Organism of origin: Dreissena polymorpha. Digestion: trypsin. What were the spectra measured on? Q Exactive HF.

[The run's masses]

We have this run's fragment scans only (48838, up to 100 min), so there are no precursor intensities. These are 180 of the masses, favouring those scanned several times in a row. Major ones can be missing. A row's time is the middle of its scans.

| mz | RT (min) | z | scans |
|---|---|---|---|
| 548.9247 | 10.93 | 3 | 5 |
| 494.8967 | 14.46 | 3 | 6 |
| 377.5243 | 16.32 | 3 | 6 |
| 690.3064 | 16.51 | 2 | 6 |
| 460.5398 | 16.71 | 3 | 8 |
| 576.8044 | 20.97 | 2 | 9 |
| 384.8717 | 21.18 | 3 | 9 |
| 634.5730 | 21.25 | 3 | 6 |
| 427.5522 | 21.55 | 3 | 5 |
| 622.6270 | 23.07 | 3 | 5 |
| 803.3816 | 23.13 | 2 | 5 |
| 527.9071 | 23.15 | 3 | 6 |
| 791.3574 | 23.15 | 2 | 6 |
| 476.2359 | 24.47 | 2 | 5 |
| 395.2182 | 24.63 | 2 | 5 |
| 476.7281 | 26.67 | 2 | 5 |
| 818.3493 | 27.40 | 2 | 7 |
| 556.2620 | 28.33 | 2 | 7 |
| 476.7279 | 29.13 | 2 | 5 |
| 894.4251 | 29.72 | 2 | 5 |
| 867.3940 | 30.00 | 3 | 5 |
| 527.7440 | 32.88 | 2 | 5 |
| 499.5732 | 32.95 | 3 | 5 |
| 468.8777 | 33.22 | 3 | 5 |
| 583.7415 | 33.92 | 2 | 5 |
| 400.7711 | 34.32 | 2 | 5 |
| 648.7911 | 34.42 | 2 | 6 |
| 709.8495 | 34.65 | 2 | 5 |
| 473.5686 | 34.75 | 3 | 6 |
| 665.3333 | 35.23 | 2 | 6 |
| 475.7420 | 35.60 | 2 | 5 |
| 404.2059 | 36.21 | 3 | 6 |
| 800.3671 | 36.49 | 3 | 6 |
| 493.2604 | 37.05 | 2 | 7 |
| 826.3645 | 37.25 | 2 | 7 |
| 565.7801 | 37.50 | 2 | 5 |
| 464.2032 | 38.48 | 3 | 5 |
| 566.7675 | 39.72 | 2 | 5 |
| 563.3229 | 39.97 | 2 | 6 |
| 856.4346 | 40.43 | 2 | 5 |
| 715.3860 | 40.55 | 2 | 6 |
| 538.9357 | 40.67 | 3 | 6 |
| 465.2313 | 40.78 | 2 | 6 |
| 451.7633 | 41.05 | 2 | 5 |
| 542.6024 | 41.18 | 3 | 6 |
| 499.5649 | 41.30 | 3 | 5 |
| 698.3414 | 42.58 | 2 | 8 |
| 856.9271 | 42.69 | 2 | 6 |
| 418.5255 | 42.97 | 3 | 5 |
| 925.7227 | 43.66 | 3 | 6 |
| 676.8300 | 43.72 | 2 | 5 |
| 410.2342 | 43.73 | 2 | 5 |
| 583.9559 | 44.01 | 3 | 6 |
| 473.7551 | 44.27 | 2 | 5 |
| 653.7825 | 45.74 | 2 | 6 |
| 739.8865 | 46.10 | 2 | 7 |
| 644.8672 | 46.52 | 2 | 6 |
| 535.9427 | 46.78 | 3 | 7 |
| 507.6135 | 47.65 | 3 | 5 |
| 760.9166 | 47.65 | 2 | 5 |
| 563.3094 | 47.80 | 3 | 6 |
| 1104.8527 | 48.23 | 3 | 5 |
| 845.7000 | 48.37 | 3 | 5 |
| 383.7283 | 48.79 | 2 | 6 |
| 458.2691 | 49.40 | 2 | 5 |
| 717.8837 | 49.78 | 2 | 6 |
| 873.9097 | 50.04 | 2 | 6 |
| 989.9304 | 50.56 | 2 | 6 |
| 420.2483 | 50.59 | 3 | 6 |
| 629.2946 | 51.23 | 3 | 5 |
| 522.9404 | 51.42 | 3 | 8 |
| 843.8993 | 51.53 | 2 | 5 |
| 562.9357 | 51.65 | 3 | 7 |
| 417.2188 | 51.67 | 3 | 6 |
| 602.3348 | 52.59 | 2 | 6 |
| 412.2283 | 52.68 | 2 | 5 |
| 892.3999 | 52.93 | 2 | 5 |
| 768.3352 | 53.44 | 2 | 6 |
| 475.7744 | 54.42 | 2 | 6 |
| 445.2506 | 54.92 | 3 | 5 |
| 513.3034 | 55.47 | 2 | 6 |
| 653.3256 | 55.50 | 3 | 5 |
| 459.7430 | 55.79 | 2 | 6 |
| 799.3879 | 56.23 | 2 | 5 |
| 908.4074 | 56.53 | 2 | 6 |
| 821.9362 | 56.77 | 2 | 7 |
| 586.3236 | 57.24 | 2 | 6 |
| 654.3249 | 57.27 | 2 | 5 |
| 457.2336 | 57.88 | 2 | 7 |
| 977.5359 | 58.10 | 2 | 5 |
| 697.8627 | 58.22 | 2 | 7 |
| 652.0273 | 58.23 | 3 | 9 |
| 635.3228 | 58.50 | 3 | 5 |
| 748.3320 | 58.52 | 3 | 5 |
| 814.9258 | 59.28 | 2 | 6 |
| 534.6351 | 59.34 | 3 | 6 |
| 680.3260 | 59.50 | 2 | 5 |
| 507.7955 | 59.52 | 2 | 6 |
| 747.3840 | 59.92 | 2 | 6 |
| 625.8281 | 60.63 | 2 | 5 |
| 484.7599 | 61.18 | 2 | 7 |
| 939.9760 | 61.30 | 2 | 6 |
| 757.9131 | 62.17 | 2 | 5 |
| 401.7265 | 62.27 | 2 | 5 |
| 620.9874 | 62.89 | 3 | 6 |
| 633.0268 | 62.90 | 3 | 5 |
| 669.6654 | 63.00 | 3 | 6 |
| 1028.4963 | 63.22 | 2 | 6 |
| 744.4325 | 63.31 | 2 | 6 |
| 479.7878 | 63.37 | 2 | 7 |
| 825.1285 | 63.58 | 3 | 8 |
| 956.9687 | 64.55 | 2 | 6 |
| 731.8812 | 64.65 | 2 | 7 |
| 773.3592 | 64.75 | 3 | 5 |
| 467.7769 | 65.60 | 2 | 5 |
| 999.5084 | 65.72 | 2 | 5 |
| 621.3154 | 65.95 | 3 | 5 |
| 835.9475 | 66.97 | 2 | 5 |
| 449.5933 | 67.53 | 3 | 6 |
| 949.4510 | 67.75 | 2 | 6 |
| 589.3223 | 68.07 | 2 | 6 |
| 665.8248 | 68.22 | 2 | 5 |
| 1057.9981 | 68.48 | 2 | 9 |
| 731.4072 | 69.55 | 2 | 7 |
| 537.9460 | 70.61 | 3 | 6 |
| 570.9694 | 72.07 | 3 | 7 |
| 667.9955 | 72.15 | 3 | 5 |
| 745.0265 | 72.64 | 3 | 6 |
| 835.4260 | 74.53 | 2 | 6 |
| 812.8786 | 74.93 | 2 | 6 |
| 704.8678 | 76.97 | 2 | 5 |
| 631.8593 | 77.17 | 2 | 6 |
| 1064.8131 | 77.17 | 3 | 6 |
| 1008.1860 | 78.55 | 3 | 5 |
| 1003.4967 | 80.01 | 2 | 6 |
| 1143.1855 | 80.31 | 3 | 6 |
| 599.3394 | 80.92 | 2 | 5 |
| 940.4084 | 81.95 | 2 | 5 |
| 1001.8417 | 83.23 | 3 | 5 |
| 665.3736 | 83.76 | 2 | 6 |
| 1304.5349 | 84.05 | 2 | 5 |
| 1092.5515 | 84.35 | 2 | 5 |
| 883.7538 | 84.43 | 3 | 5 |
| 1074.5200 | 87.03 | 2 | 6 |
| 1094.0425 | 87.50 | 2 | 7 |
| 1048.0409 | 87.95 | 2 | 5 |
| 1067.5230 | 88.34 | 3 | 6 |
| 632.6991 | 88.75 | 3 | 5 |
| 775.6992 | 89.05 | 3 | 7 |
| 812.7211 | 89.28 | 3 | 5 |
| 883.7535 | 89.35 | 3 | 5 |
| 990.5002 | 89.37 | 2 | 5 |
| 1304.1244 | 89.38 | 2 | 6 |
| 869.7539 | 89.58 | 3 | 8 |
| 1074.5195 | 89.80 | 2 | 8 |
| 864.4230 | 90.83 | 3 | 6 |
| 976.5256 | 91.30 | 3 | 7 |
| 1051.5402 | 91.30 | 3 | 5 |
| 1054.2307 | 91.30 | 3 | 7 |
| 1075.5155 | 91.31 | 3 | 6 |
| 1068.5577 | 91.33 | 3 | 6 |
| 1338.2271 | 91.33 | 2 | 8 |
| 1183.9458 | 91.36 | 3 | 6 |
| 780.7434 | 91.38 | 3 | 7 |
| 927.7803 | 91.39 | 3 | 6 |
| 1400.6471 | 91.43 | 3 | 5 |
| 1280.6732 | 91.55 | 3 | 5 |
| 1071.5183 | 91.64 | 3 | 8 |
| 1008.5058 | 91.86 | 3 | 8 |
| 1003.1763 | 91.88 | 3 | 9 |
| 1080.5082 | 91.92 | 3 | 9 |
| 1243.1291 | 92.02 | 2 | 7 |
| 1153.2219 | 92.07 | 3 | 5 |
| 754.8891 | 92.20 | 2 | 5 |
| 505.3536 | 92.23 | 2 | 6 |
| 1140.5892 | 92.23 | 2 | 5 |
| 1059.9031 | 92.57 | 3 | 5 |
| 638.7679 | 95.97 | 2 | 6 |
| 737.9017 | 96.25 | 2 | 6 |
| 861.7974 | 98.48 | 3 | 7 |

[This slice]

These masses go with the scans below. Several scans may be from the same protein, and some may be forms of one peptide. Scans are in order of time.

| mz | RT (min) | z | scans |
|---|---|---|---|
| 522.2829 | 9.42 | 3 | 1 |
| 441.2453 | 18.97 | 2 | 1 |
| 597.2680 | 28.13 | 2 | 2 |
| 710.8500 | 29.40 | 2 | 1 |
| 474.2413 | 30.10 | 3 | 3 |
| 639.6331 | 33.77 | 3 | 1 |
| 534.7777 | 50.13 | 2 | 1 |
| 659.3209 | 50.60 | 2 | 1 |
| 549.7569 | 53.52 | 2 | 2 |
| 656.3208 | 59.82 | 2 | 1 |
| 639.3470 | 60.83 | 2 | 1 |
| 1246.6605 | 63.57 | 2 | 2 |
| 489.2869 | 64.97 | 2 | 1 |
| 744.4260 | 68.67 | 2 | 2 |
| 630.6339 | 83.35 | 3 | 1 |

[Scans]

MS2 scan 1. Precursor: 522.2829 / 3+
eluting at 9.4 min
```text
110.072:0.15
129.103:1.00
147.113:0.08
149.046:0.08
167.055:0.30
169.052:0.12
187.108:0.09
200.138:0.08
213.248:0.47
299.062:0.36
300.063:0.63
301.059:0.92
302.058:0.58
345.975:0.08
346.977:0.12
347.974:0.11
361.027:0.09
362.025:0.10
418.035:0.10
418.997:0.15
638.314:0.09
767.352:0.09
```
Rank 1: not identified

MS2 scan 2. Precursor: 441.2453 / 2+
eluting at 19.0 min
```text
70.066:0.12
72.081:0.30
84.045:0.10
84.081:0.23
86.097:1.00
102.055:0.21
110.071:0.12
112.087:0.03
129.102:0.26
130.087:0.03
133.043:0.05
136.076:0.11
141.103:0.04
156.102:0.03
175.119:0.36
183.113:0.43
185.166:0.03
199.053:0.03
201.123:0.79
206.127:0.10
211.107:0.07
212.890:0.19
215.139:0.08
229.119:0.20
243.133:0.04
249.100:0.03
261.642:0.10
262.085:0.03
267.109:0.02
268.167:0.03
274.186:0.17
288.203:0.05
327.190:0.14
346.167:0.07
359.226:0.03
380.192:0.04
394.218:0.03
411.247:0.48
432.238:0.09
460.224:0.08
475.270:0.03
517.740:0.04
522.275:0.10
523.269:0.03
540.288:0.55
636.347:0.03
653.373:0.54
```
Rank 1: EVIEHVR - very likely, 95%
Source protein: Beta-glucuronidase (DPMN_007002, A0A9D4MWH5)
Identified fragments: 86.10 = imm(L/I); 201.12 = a2; 540.29 = y4; 653.37 = y5; 411.25 = y3; 175.12 = y1; 72.08 = imm(V); 102.06 = a1; 229.12 = b2; 274.19 = y2; 327.19 = y5++; 110.07 = imm(H); 84.05 = imm(E-H2O); 261.64 = y4-H2O++; 522.28 = y4-H2O; 432.24 = parent-H2O++; 215.14 = int(IE-CO); 211.11 = b2-H2O; 380.19 = int(IEH); 243.13 = int(IE); 636.35 = y5-NH3; 394.22 = y3-NH3; 112.09 = imm(R-NH3); 249.10 = int(EH-H2O); 523.27 = y4-NH3; 267.11 = int(EH)

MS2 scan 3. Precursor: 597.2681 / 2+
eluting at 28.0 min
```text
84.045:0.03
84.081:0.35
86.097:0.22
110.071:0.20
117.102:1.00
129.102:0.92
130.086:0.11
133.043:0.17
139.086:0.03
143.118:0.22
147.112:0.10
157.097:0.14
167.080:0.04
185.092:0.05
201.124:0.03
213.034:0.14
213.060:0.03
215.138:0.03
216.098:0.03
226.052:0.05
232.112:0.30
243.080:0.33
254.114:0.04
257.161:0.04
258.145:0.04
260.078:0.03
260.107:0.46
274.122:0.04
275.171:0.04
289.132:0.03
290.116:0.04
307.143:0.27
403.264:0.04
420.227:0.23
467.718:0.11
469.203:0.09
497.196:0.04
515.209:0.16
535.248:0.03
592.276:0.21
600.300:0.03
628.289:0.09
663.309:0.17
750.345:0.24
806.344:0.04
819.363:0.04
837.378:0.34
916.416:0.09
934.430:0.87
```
Rank 1: VC(cam)PSSAGDLC(cam)K - near certain, 99%
Source protein: ZP domain-containing protein (DPMN_046899, A0A9D4I2N2)
Identified fragments: 129.10 = y1-H2O; 934.43 = y9; 260.11 = b2; 84.08 = imm(K-NH3); 837.38 = y8; 232.11 = a2; 307.14 = y2; 750.35 = y7; 420.23 = y3; 86.10 = imm(L/I); 592.28 = y5; 663.31 = y6; 133.04 = imm(C(cam)); 515.21 = int(PSSAGD); 157.10 = int(PS-CO); 130.09 = y1-NH3; 467.72 = y9++; 147.11 = y1; 916.42 = y9-H2O; 185.09 = int(PS); 290.12 = y2-NH3; 274.12 = int(LC(cam)); 819.36 = y8-H2O; 167.08 = int(PS-H2O); 535.25 = y4; 289.13 = y2-H2O; 216.10 = int(SAG)

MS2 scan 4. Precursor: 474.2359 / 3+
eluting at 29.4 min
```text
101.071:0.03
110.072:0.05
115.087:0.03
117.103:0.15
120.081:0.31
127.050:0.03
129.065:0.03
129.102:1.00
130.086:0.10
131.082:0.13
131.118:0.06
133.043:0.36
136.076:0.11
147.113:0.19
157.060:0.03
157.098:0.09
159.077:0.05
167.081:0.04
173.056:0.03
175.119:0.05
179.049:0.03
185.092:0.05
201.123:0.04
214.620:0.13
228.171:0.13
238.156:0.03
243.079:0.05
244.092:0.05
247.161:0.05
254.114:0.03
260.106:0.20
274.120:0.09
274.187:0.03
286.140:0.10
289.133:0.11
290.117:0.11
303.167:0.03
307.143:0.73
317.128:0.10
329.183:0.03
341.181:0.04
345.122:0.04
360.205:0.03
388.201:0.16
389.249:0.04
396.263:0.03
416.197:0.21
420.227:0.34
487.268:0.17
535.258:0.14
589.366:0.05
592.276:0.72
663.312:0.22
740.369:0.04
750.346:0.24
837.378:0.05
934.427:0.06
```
Relative to scan 3, this peptide measures about 227.16 Da heavier. Recurring here: that scan's y2, y3, y4, y5, y6, y7, y8 and y9. Shifted by that mass: that scan's b2 to 487.27 (b4 here).
Rank 1: VKVC(cam)PSSAGDLC(cam)K - near certain, 99%
Source protein: ZP domain-containing protein (DPMN_046899, A0A9D4I2N2)
Identified fragments: 129.10 = y1-H2O; 307.14 = y2; 592.28 = y5; 133.04 = imm(C(cam)); 420.23 = y3; 750.35 = y7; 663.31 = y6; 260.11 = int(VC(cam)); 147.11 = y1; 487.27 = b4; 388.20 = int(KVC(cam)); 535.26 = y4; 228.17 = b2; 131.08 = int(SA-CO); 290.12 = y2-NH3; 289.13 = y2-H2O; 130.09 = y1-NH3; 286.14 = int(GDL); 157.10 = int(PS-CO); 274.12 = int(LC(cam)); 934.43 = y9; 159.08 = int(SA); 185.09 = int(PS); 837.38 = y8; 244.09 = int(AGD); 167.08 = int(PS-H2O); 740.37 = b7-H2O; 345.12 = int(C(cam)PS); 173.06 = int(GD); 101.07 = int(AG-CO); 129.07 = int(AG)

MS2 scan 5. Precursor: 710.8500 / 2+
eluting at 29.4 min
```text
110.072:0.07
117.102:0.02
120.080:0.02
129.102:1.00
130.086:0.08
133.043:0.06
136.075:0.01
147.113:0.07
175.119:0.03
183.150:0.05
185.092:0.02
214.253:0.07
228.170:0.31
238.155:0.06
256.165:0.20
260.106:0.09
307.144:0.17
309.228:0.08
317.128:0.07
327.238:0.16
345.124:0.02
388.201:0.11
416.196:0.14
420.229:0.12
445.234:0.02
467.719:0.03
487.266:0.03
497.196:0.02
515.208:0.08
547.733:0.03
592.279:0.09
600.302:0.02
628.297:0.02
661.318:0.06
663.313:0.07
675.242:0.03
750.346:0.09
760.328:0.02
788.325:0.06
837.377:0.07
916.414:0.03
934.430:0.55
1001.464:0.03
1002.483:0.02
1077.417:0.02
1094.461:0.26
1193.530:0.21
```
Same neutral mass as scan 4, in a different charge state and at about the same time. The peaks in common include scan 4's y1, y2, y3, y5, y6, y7, y8 and y9.
Rank 1: VKVC(cam)PSSAGDLC(cam)K - near certain, 99%
Source protein: ZP domain-containing protein (DPMN_046899, A0A9D4I2N2)
Identified fragments: 129.10 = y1-H2O; 934.43 = y9; 228.17 = b2; 1094.46 = y10; 1193.53 = y11; 307.14 = y2; 327.24 = b3; 420.23 = y3; 388.20 = int(KVC(cam)); 750.35 = y7; 260.11 = int(VC(cam)); 592.28 = y5; 309.23 = b3-H2O; 130.09 = y1-NH3; 515.21 = int(PSSAGD); 837.38 = y8; 147.11 = y1; 663.31 = y6; 133.04 = imm(C(cam)); 661.32 = y12++; 916.41 = y9-H2O; 487.27 = b4; 547.73 = y10++; 1001.46 = b10; 467.72 = y9++; 345.12 = int(C(cam)PS); 185.09 = int(PS)

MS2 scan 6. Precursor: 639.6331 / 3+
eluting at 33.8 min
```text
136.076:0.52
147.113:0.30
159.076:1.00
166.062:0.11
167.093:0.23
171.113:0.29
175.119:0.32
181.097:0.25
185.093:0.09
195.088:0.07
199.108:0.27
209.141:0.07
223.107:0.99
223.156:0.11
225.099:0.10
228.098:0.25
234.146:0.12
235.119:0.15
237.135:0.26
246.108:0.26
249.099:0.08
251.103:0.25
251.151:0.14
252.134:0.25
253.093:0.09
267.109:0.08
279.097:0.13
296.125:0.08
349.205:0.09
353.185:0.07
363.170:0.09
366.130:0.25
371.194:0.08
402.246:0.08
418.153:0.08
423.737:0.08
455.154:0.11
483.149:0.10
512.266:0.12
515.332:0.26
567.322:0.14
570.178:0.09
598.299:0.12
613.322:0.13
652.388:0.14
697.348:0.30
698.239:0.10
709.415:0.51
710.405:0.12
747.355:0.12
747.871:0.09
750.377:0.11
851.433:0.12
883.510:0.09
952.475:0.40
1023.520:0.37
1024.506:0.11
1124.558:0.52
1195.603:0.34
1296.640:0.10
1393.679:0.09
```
Rank 1: SASYDPTATATTHTYTTK - near certain, 99%
Source protein: ZP domain-containing protein (DPMN_046899, A0A9D4I2N2)
Identified fragments: 159.08 = b2; 223.11 = int(SY-CO); 136.08 = imm(Y); 1124.56 = y10; 952.48 = y8; 1023.52 = y9; 1195.60 = y11; 697.35 = y13++; 147.11 = y1; 171.11 = int(PT-CO); 199.11 = int(PT); 246.11 = b3; 251.10 = int(SY); 366.13 = int(SYD); 181.10 = int(PT-H2O); 228.10 = b3-H2O; 279.10 = int(YD); 613.32 = y5; 598.30 = y11++; 851.43 = y7; 512.27 = y4; 750.38 = y6; 1296.64 = y12; 1393.68 = y13; 349.21 = y3; 371.19 = int(PTAT)

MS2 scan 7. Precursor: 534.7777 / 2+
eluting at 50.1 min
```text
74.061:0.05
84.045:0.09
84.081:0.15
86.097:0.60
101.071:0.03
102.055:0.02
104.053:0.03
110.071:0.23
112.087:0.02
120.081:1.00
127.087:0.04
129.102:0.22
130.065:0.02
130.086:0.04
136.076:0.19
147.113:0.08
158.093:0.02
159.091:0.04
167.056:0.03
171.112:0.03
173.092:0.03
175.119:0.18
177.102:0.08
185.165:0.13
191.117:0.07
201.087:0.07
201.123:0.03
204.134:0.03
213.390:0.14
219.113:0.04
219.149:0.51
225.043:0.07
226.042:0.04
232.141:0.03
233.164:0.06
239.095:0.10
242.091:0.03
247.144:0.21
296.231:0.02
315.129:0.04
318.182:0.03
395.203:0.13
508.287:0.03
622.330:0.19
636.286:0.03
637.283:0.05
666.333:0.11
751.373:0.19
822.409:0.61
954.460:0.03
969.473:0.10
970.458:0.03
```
Rank 1: VFAENLYGR - near certain, 99%
Source protein: Uncharacterized protein (DPMN_000991, A0A9D4MK40)
Identified fragments: 120.08 = imm(F); 822.41 = y7; 86.10 = imm(L/I); 219.15 = a2; 247.14 = b2; 751.37 = y6; 136.08 = imm(Y); 622.33 = y5; 175.12 = y1; 395.20 = y3; 969.47 = y8; 84.05 = imm(E-H2O); 201.09 = int(AE); 191.12 = int(FA-CO); 219.11 = int(FA); 315.13 = int(AEN); 232.14 = y2; 318.18 = b3; 173.09 = int(AE-CO); 508.29 = y4; 158.09 = y1-NH3; 102.06 = imm(E); 112.09 = imm(R-NH3)

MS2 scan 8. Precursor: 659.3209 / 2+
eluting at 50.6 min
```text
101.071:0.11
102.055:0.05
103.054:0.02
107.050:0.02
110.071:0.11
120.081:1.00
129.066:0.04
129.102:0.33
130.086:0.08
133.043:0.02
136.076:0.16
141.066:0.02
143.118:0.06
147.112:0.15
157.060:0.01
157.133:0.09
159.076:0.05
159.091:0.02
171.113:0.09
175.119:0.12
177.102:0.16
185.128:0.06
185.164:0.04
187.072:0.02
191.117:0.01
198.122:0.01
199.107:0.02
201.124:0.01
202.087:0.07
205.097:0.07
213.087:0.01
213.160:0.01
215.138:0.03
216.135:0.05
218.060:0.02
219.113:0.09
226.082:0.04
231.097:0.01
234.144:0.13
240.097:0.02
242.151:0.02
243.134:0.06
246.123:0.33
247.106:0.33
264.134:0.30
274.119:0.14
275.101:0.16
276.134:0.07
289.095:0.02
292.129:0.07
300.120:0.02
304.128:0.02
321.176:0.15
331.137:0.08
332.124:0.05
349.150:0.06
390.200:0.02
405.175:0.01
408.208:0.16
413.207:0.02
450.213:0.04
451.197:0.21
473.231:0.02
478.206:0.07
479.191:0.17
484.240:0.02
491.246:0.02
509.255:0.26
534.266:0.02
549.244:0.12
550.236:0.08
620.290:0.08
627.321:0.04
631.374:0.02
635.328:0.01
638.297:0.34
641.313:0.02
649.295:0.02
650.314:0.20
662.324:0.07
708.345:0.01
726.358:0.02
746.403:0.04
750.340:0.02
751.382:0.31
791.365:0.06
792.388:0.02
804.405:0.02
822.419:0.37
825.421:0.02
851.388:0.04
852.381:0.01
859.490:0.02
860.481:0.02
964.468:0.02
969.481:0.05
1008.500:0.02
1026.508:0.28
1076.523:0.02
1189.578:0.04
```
Rank 1: QYGFAIETSSSK - near certain, 99%
Source protein: ZP domain-containing protein (DPMN_046899, A0A9D4I2N2)
Identified fragments: 120.08 = imm(F); 822.42 = y8; 638.30 = y6; 129.10 = y1-H2O; 751.38 = y7; 264.13 = a2; 1026.51 = y10; 509.26 = y5; 650.31 = parent-H2O++; 479.19 = b4-NH3; 177.10 = int(GF-CO); 136.08 = imm(Y); 275.10 = b2-NH3; 408.21 = y4; 321.18 = y3; 147.11 = y1; 274.12 = b2-H2O; 234.14 = y2; 549.24 = b5-H2O; 101.07 = a1; 157.13 = int(AI-CO); 219.11 = int(FA); 331.14 = b3-H2O; 130.09 = y1-NH3; 620.29 = y6-H2O; 276.13 = int(GFA); 205.10 = int(GF); 478.21 = b4-H2O; 662.32 = b6-H2O; 292.13 = b2; 349.15 = b3; 243.13 = int(IE); 185.13 = int(AI); 791.37 = b7-H2O; 969.48 = y9; 332.12 = b3-NH3; 102.06 = imm(E); 216.14 = y2-H2O; 1189.58 = y11; 215.14 = int(IE-CO); 1008.50 = y10-H2O; 390.20 = y4-H2O; 491.25 = y5-H2O; 804.41 = y8-H2O; 231.10 = int(ET); 191.12 = int(FA-CO); 213.09 = int(ET-H2O)
Further peaks fit a co-eluting peptide: GEPAQRGDTVLTTDMIDR (3+, m/z 658.99): 175.12 = y1; 187.07 = b2; 534.27 = y4; 649.30 = y5; 750.34 = y6; 851.39 = y7; 964.47 = y8

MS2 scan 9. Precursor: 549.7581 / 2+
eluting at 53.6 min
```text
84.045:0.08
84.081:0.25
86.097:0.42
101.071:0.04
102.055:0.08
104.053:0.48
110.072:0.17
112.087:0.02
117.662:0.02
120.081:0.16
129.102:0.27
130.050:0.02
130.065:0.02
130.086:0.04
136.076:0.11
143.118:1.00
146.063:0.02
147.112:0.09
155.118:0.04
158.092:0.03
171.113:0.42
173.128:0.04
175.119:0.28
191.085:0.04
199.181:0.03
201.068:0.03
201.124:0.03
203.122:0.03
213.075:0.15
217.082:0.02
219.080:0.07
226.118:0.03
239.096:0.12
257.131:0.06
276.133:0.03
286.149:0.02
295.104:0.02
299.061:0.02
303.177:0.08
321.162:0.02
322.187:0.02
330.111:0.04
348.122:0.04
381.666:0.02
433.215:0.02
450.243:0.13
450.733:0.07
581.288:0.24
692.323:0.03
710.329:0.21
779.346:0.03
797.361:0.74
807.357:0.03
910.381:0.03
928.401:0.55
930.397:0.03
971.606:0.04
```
Rank 1: AVMSEMFQR - near certain, 99%
Source protein: Beta-glucuronidase (DPMN_007002, A0A9D4MWH5)
Identified fragments: 143.12 = a2; 797.36 = y6; 928.40 = y7; 104.05 = imm(M); 171.11 = b2; 175.12 = y1; 581.29 = y4; 710.33 = y5; 120.08 = imm(F); 450.24 = y3; 303.18 = y2; 102.06 = imm(E); 84.05 = imm(E-H2O); 219.08 = int(MS); 191.09 = int(MS-CO); 348.12 = int(MSE); 101.07 = imm(Q); 330.11 = int(MSE-H2O); 779.35 = y6-H2O; 201.07 = int(MS-H2O); 276.13 = int(FQ); 158.09 = y1-NH3; 692.32 = y5-H2O; 433.22 = y3-NH3; 112.09 = imm(R-NH3); 217.08 = int(SE); 286.15 = y2-NH3

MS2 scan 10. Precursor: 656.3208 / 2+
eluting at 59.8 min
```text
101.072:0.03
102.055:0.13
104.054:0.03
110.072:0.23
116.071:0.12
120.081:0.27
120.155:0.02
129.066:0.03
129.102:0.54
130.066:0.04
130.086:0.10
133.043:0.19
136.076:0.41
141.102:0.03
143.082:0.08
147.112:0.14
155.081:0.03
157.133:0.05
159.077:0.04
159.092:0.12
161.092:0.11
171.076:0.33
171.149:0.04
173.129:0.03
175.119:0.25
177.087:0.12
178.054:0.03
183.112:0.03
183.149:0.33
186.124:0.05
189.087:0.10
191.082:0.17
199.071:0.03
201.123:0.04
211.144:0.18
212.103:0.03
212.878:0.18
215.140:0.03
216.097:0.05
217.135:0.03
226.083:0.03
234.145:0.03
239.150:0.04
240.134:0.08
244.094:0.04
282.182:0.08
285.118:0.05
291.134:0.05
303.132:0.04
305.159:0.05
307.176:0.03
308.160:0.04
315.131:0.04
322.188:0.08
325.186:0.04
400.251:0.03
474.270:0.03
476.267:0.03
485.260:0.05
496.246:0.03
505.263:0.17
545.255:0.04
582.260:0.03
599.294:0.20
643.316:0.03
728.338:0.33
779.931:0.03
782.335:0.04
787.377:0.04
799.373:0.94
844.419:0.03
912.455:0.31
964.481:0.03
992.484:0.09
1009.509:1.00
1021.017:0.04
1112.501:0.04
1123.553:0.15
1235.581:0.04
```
Rank 1: STNPLAENYFR - near certain, 99%
Source protein: Beta-glucuronidase (DPMN_007002, A0A9D4MWH5)
Identified fragments: 1009.51 = y8; 799.37 = y6; 136.08 = imm(Y); 728.34 = y5; 171.08 = b2-H2O; 183.15 = int(PL-CO); 912.46 = y7; 120.08 = imm(F); 175.12 = y1; 599.29 = y4; 211.14 = int(PL); 505.26 = y8++; 1123.55 = y9; 102.06 = imm(E); 161.09 = a2; 189.09 = b2; 992.48 = y8-NH3; 322.19 = y2; 282.18 = int(PLA); 285.12 = b3-H2O; 305.16 = y2-NH3; 216.10 = int(TN); 303.13 = b3; 325.19 = int(NPL); 782.34 = y6-NH3; 244.09 = int(EN); 315.13 = int(AEN); 212.10 = int(NP); 582.26 = y4-NH3; 496.25 = b5-NH3; 226.08 = int(EN-H2O)

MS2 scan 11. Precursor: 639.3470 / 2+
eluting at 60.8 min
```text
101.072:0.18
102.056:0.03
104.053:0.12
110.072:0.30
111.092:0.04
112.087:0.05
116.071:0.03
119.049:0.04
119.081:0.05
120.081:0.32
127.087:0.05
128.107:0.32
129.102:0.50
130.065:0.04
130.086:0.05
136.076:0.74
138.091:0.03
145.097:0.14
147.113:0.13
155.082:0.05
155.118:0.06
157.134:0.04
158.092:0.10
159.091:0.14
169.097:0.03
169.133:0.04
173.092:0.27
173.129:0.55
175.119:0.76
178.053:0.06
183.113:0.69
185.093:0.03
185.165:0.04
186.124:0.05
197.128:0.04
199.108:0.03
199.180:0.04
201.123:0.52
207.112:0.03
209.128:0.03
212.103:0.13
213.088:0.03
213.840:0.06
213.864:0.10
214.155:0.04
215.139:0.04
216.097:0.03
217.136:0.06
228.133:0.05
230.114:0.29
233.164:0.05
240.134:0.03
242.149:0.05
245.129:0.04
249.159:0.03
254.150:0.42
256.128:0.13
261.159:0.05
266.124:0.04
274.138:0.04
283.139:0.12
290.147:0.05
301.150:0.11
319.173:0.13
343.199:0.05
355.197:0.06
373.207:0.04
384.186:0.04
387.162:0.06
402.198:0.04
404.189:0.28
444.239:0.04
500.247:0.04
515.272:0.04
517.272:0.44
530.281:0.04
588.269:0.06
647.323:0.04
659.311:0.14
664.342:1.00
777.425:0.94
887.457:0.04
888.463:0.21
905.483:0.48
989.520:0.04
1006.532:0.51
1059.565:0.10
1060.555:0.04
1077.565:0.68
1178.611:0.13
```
Rank 1: VTATQLFINDR - near certain, 99%
Source protein: Beta-glucuronidase (DPMN_007002, A0A9D4MWH5)
Identified fragments: 664.34 = y5; 777.43 = y6; 175.12 = y1; 183.11 = b2-H2O; 1077.57 = y9; 173.13 = a2; 201.12 = b2; 1006.53 = y8; 905.48 = y7; 517.27 = y4; 254.15 = b3-H2O; 120.08 = imm(F); 230.11 = int(TQ); 404.19 = y3; 173.09 = int(TA); 888.46 = y7-NH3; 101.07 = imm(Q); 145.10 = int(TA-CO); 1178.61 = y10; 256.13 = int(TAT-H2O); 212.10 = int(TQ-H2O); 283.14 = int(ATQ-H2O); 301.15 = int(ATQ); 158.09 = y1-NH3; 1059.57 = y9-H2O; 387.16 = y3-NH3; 355.20 = b4-H2O; 112.09 = imm(R-NH3); 290.15 = y2; 155.08 = int(TA-H2O); 261.16 = int(LF); 242.15 = int(QL); 343.20 = int(TQL); 228.13 = int(IN); 233.16 = int(LF-CO); 530.28 = y9-H2O++; 373.21 = b4; 500.25 = y4-NH3; 402.20 = int(TATQ); 444.24 = y7-H2O++; 274.14 = int(TAT); 214.16 = int(QL-CO)

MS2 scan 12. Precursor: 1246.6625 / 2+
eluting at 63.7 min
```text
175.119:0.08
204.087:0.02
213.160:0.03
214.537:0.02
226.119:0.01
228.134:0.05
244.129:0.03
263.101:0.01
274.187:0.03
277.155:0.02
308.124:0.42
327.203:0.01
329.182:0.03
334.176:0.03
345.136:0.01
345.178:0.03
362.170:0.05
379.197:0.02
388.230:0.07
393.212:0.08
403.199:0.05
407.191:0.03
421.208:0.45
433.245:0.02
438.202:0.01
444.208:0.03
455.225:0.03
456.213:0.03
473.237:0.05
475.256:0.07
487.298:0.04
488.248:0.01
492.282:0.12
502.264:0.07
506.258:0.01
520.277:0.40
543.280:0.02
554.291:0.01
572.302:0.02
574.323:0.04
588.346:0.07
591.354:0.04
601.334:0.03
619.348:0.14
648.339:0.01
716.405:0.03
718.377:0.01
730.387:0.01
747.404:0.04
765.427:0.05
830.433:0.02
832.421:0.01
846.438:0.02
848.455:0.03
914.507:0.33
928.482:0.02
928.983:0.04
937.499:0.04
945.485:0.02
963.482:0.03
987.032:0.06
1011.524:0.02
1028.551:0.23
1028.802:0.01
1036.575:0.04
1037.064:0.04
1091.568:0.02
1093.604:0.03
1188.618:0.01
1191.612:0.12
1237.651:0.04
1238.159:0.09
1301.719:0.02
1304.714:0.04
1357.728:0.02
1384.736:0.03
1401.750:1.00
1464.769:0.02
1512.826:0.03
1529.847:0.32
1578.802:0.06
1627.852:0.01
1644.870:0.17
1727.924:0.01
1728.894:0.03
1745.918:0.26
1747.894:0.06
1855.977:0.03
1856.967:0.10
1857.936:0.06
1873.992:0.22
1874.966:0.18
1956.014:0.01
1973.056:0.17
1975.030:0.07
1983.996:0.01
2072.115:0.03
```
Rank 1: SGYLVVQTDKPLYNPTQTVNVR - likely, 75%; anything else - long shot, 25%
Identified fragments: 1401.75 = y12; 421.21 = b4; 308.12 = b3; 520.28 = b5; 914.51 = y8; 1529.85 = y13; 1745.92 = y15; 1028.55 = y9; 1873.99 = y16; 1973.06 = y17; 1644.87 = y14; 619.35 = b6; 1191.61 = y10; 492.28 = a5; 1856.97 = y16-NH3; 1238.16 = parent-NH3++; 393.21 = a4; 175.12 = y1; 502.26 = b5-H2O; 588.35 = y5; 388.23 = y3; 987.03 = y17++; 1578.80 = b14; 765.43 = y13++; 228.13 = int(VQ); 403.20 = b4-H2O; 473.24 = int(QTDK); 591.35 = a6; 928.98 = y16-NH3++; 937.50 = y16++; 747.40 = b7; 487.30 = y4; 1237.65 = parent-H2O++; 1855.98 = y16-H2O; 213.16 = int(LV); 444.21 = int(VQTD); 244.13 = int(DK); 2072.12 = y18; 963.48 = b9; 716.41 = y6; 1728.89 = y15-NH3; 601.33 = b6-H2O; 345.18 = int(TDK); 1384.74 = y12-NH3; 848.46 = b8; 1512.83 = y13-NH3; 274.19 = y2; 329.18 = int(VQT); 334.18 = int(GYL); 928.48 = y16-H2O++; 1011.52 = y9-NH3; 1091.57 = b10; 1301.72 = b12; 433.25 = int(GYLV); 1464.77 = b13; 830.43 = b8-H2O; 277.16 = int(YL); 327.20 = int(VVQ); 1188.62 = b11; 488.25 = int(PLYN); 1627.85 = y14-NH3; 730.39 = b7-NH3; 1727.92 = y15-H2O; 1956.01 = y17-NH3

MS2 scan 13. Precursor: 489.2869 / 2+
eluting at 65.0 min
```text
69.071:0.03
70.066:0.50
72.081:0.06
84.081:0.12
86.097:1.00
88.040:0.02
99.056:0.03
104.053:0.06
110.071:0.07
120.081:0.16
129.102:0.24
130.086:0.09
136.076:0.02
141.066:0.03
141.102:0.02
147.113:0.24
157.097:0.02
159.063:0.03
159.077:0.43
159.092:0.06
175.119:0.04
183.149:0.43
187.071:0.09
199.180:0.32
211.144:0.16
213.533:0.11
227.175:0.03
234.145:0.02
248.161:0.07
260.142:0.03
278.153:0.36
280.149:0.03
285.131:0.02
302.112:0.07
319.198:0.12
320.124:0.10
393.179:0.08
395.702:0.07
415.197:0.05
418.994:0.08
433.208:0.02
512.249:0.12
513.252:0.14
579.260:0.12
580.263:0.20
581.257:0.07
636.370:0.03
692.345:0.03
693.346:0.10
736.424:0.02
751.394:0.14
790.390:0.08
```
Rank 1: IIDFGLATK - likely, 75%; anything else - long shot, 25%
Source protein: Uncharacterized protein (DPMN_000991, A0A9D4MK40), if the peptide is right
Identified fragments: 86.10 = imm(L/I); 199.18 = a2; 129.10 = y1-H2O; 147.11 = y1; 120.08 = imm(F); 751.39 = y7; 319.20 = y3; 84.08 = imm(K-NH3); 320.12 = int(DFG); 130.09 = y1-NH3; 248.16 = y2; 227.18 = b2; 636.37 = y6; 433.21 = int(IDFG); 88.04 = imm(D)

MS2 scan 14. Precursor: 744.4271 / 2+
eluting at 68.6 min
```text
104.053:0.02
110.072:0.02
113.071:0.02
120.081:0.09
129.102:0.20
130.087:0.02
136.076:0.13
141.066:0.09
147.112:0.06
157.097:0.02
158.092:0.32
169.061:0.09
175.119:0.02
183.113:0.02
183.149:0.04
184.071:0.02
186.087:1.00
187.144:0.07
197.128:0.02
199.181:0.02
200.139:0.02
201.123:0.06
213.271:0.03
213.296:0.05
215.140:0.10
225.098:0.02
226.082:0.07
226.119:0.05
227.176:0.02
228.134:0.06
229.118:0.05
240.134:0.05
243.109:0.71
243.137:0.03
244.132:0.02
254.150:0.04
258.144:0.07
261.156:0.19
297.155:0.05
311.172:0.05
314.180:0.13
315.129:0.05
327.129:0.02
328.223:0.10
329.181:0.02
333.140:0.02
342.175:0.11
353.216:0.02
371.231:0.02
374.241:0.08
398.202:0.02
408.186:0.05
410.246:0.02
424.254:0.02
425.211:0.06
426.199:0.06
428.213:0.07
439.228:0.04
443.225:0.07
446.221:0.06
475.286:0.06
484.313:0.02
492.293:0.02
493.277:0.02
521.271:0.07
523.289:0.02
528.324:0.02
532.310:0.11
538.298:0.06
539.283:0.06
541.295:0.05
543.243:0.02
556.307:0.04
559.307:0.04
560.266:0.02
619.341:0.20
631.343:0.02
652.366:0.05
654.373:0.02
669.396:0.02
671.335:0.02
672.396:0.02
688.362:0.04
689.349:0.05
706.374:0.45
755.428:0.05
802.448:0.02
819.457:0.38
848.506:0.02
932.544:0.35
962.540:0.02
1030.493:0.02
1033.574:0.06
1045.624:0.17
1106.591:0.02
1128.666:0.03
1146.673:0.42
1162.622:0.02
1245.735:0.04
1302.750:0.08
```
Rank 1: NAGVTLLISSGTLNK - likely, 75%; anything else - long shot, 25%
Identified fragments: 186.09 = b2; 243.11 = b3; 706.37 = y7; 1146.67 = y11; 819.46 = y8; 932.54 = y9; 158.09 = a2; 129.10 = y1-H2O; 619.34 = y6; 261.16 = y2; 1045.62 = y10; 314.18 = a4; 532.31 = y5; 342.18 = b4; 215.14 = int(TL); 328.22 = int(TLL); 169.06 = b2-NH3; 374.24 = y3; 1302.75 = y13; 443.23 = b5; 226.08 = b3-NH3; 187.14 = int(TL-CO); 258.14 = int(GVT); 201.12 = int(VT); 147.11 = y1; 539.28 = b6-NH3; 228.13 = int(LN); 426.20 = b5-NH3; 475.29 = y4; 425.21 = b5-H2O; 538.30 = b6-H2O; 652.37 = b7-NH3; 311.17 = int(TLN-H2O); 689.35 = y7-NH3; 240.13 = int(GVT-H2O); 1245.74 = y12; 688.36 = y7-H2O; 556.31 = b6; 1128.67 = y11-H2O; 227.18 = int(LL); 225.10 = b3-H2O; 199.18 = int(LL-CO); 197.13 = int(TL-H2O); 200.14 = int(LN-CO); 130.09 = y1-NH3; 183.11 = int(VT-H2O); 244.13 = y2-NH3; 333.14 = int(SSGT); 669.40 = b7; 371.23 = int(GVTL); 157.10 = int(GV); 329.18 = int(TLN)

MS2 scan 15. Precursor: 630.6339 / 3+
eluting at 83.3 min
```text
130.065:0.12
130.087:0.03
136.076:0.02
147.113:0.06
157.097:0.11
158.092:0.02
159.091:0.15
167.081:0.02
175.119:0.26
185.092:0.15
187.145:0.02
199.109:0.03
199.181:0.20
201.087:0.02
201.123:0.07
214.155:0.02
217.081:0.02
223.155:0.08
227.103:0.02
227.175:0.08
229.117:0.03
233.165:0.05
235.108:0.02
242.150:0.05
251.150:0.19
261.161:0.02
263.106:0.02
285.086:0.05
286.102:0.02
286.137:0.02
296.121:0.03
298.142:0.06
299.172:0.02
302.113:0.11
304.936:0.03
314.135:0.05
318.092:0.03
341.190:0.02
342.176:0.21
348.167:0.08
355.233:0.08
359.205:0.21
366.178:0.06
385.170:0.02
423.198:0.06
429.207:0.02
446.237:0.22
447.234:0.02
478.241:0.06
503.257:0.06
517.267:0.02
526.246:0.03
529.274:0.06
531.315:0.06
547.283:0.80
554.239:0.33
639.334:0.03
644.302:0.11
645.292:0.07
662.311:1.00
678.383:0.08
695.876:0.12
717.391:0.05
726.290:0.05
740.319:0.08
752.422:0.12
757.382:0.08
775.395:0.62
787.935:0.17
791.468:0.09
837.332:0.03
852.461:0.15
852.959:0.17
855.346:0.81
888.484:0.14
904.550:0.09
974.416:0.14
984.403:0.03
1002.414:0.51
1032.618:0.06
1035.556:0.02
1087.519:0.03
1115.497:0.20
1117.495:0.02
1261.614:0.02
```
Rank 1: HLDGMWDFLIDTSPSR - near certain, 99%
Source protein: Beta-glucuronidase (DPMN_007002, A0A9D4MWH5)
Identified fragments: 662.31 = y6; 855.35 = b7; 547.28 = y5; 775.40 = y7; 1002.41 = b8; 554.24 = b5; 175.12 = y1; 446.24 = y4; 342.18 = y3-NH3; 359.21 = y3; 199.18 = int(LI-CO); 1115.50 = b9; 251.15 = b2; 185.09 = int(SP); 159.09 = imm(W); 974.42 = a8; 888.48 = y8; 644.30 = y6-H2O; 302.11 = int(WD); 157.10 = int(SP-CO); 223.16 = a2; 348.17 = b3-H2O; 757.38 = y7-H2O; 740.32 = b6; 227.18 = int(LI); 201.12 = int(LD-CO); 529.27 = y5-H2O; 423.20 = b4; 366.18 = b3; 233.17 = int(FL-CO); 229.12 = int(LD); 984.40 = b8-H2O; 526.25 = a5; 837.33 = b7-H2O; 1035.56 = y9; 261.16 = int(FL); 429.21 = y4-NH3; 158.09 = y1-NH3; 217.08 = int(DT); 341.19 = y3-H2O; 167.08 = int(SP-H2O)

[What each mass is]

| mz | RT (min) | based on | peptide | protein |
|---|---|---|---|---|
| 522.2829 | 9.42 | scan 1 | unassigned | - |
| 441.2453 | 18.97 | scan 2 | EVIEHVR | Beta-glucuronidase (A0A9D4MWH5) |
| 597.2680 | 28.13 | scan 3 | VC(cam)PSSAGDLC(cam)K | ZP domain-containing protein (A0A9D4I2N2) |
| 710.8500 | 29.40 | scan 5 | VKVC(cam)PSSAGDLC(cam)K | ZP domain-containing protein (A0A9D4I2N2) |
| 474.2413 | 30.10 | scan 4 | VKVC(cam)PSSAGDLC(cam)K | ZP domain-containing protein (A0A9D4I2N2) |
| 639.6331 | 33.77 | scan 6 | SASYDPTATATTHTYTTK | ZP domain-containing protein (A0A9D4I2N2) |
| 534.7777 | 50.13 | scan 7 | VFAENLYGR | Uncharacterized protein (A0A9D4MK40) |
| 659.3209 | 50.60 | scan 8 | QYGFAIETSSSK | ZP domain-containing protein (A0A9D4I2N2) |
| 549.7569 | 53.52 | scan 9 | AVMSEMFQR | Beta-glucuronidase (A0A9D4MWH5) |
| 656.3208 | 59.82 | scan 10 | STNPLAENYFR | Beta-glucuronidase (A0A9D4MWH5) |
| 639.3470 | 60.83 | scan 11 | VTATQLFINDR | Beta-glucuronidase (A0A9D4MWH5) |
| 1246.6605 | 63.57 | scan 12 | SGYLVVQTDKPLYNPTQTVNVR (uncertain) | - |
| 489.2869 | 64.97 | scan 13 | IIDFGLATK (uncertain) | Uncharacterized protein (A0A9D4MK40), if the peptide is right |
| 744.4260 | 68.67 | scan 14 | NAGVTLLISSGTLNK (uncertain) | - |
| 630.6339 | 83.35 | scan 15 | HLDGMWDFLIDTSPSR | Beta-glucuronidase (A0A9D4MWH5) |

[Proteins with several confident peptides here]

- Scans 2, 9, 10, 11 and 15: 5 peptides of Beta-glucuronidase (DPMN_007002, A0A9D4MWH5). These scans cover residues 45-60, 331-341, 428-436 and 454-471 of its 639 residues.
- Scans 3, 4, 5, 6 and 8: 4 peptides of ZP domain-containing protein (DPMN_046899, A0A9D4I2N2). These scans cover residues 38-49, 204-221 and 239-251 of its 318 residues.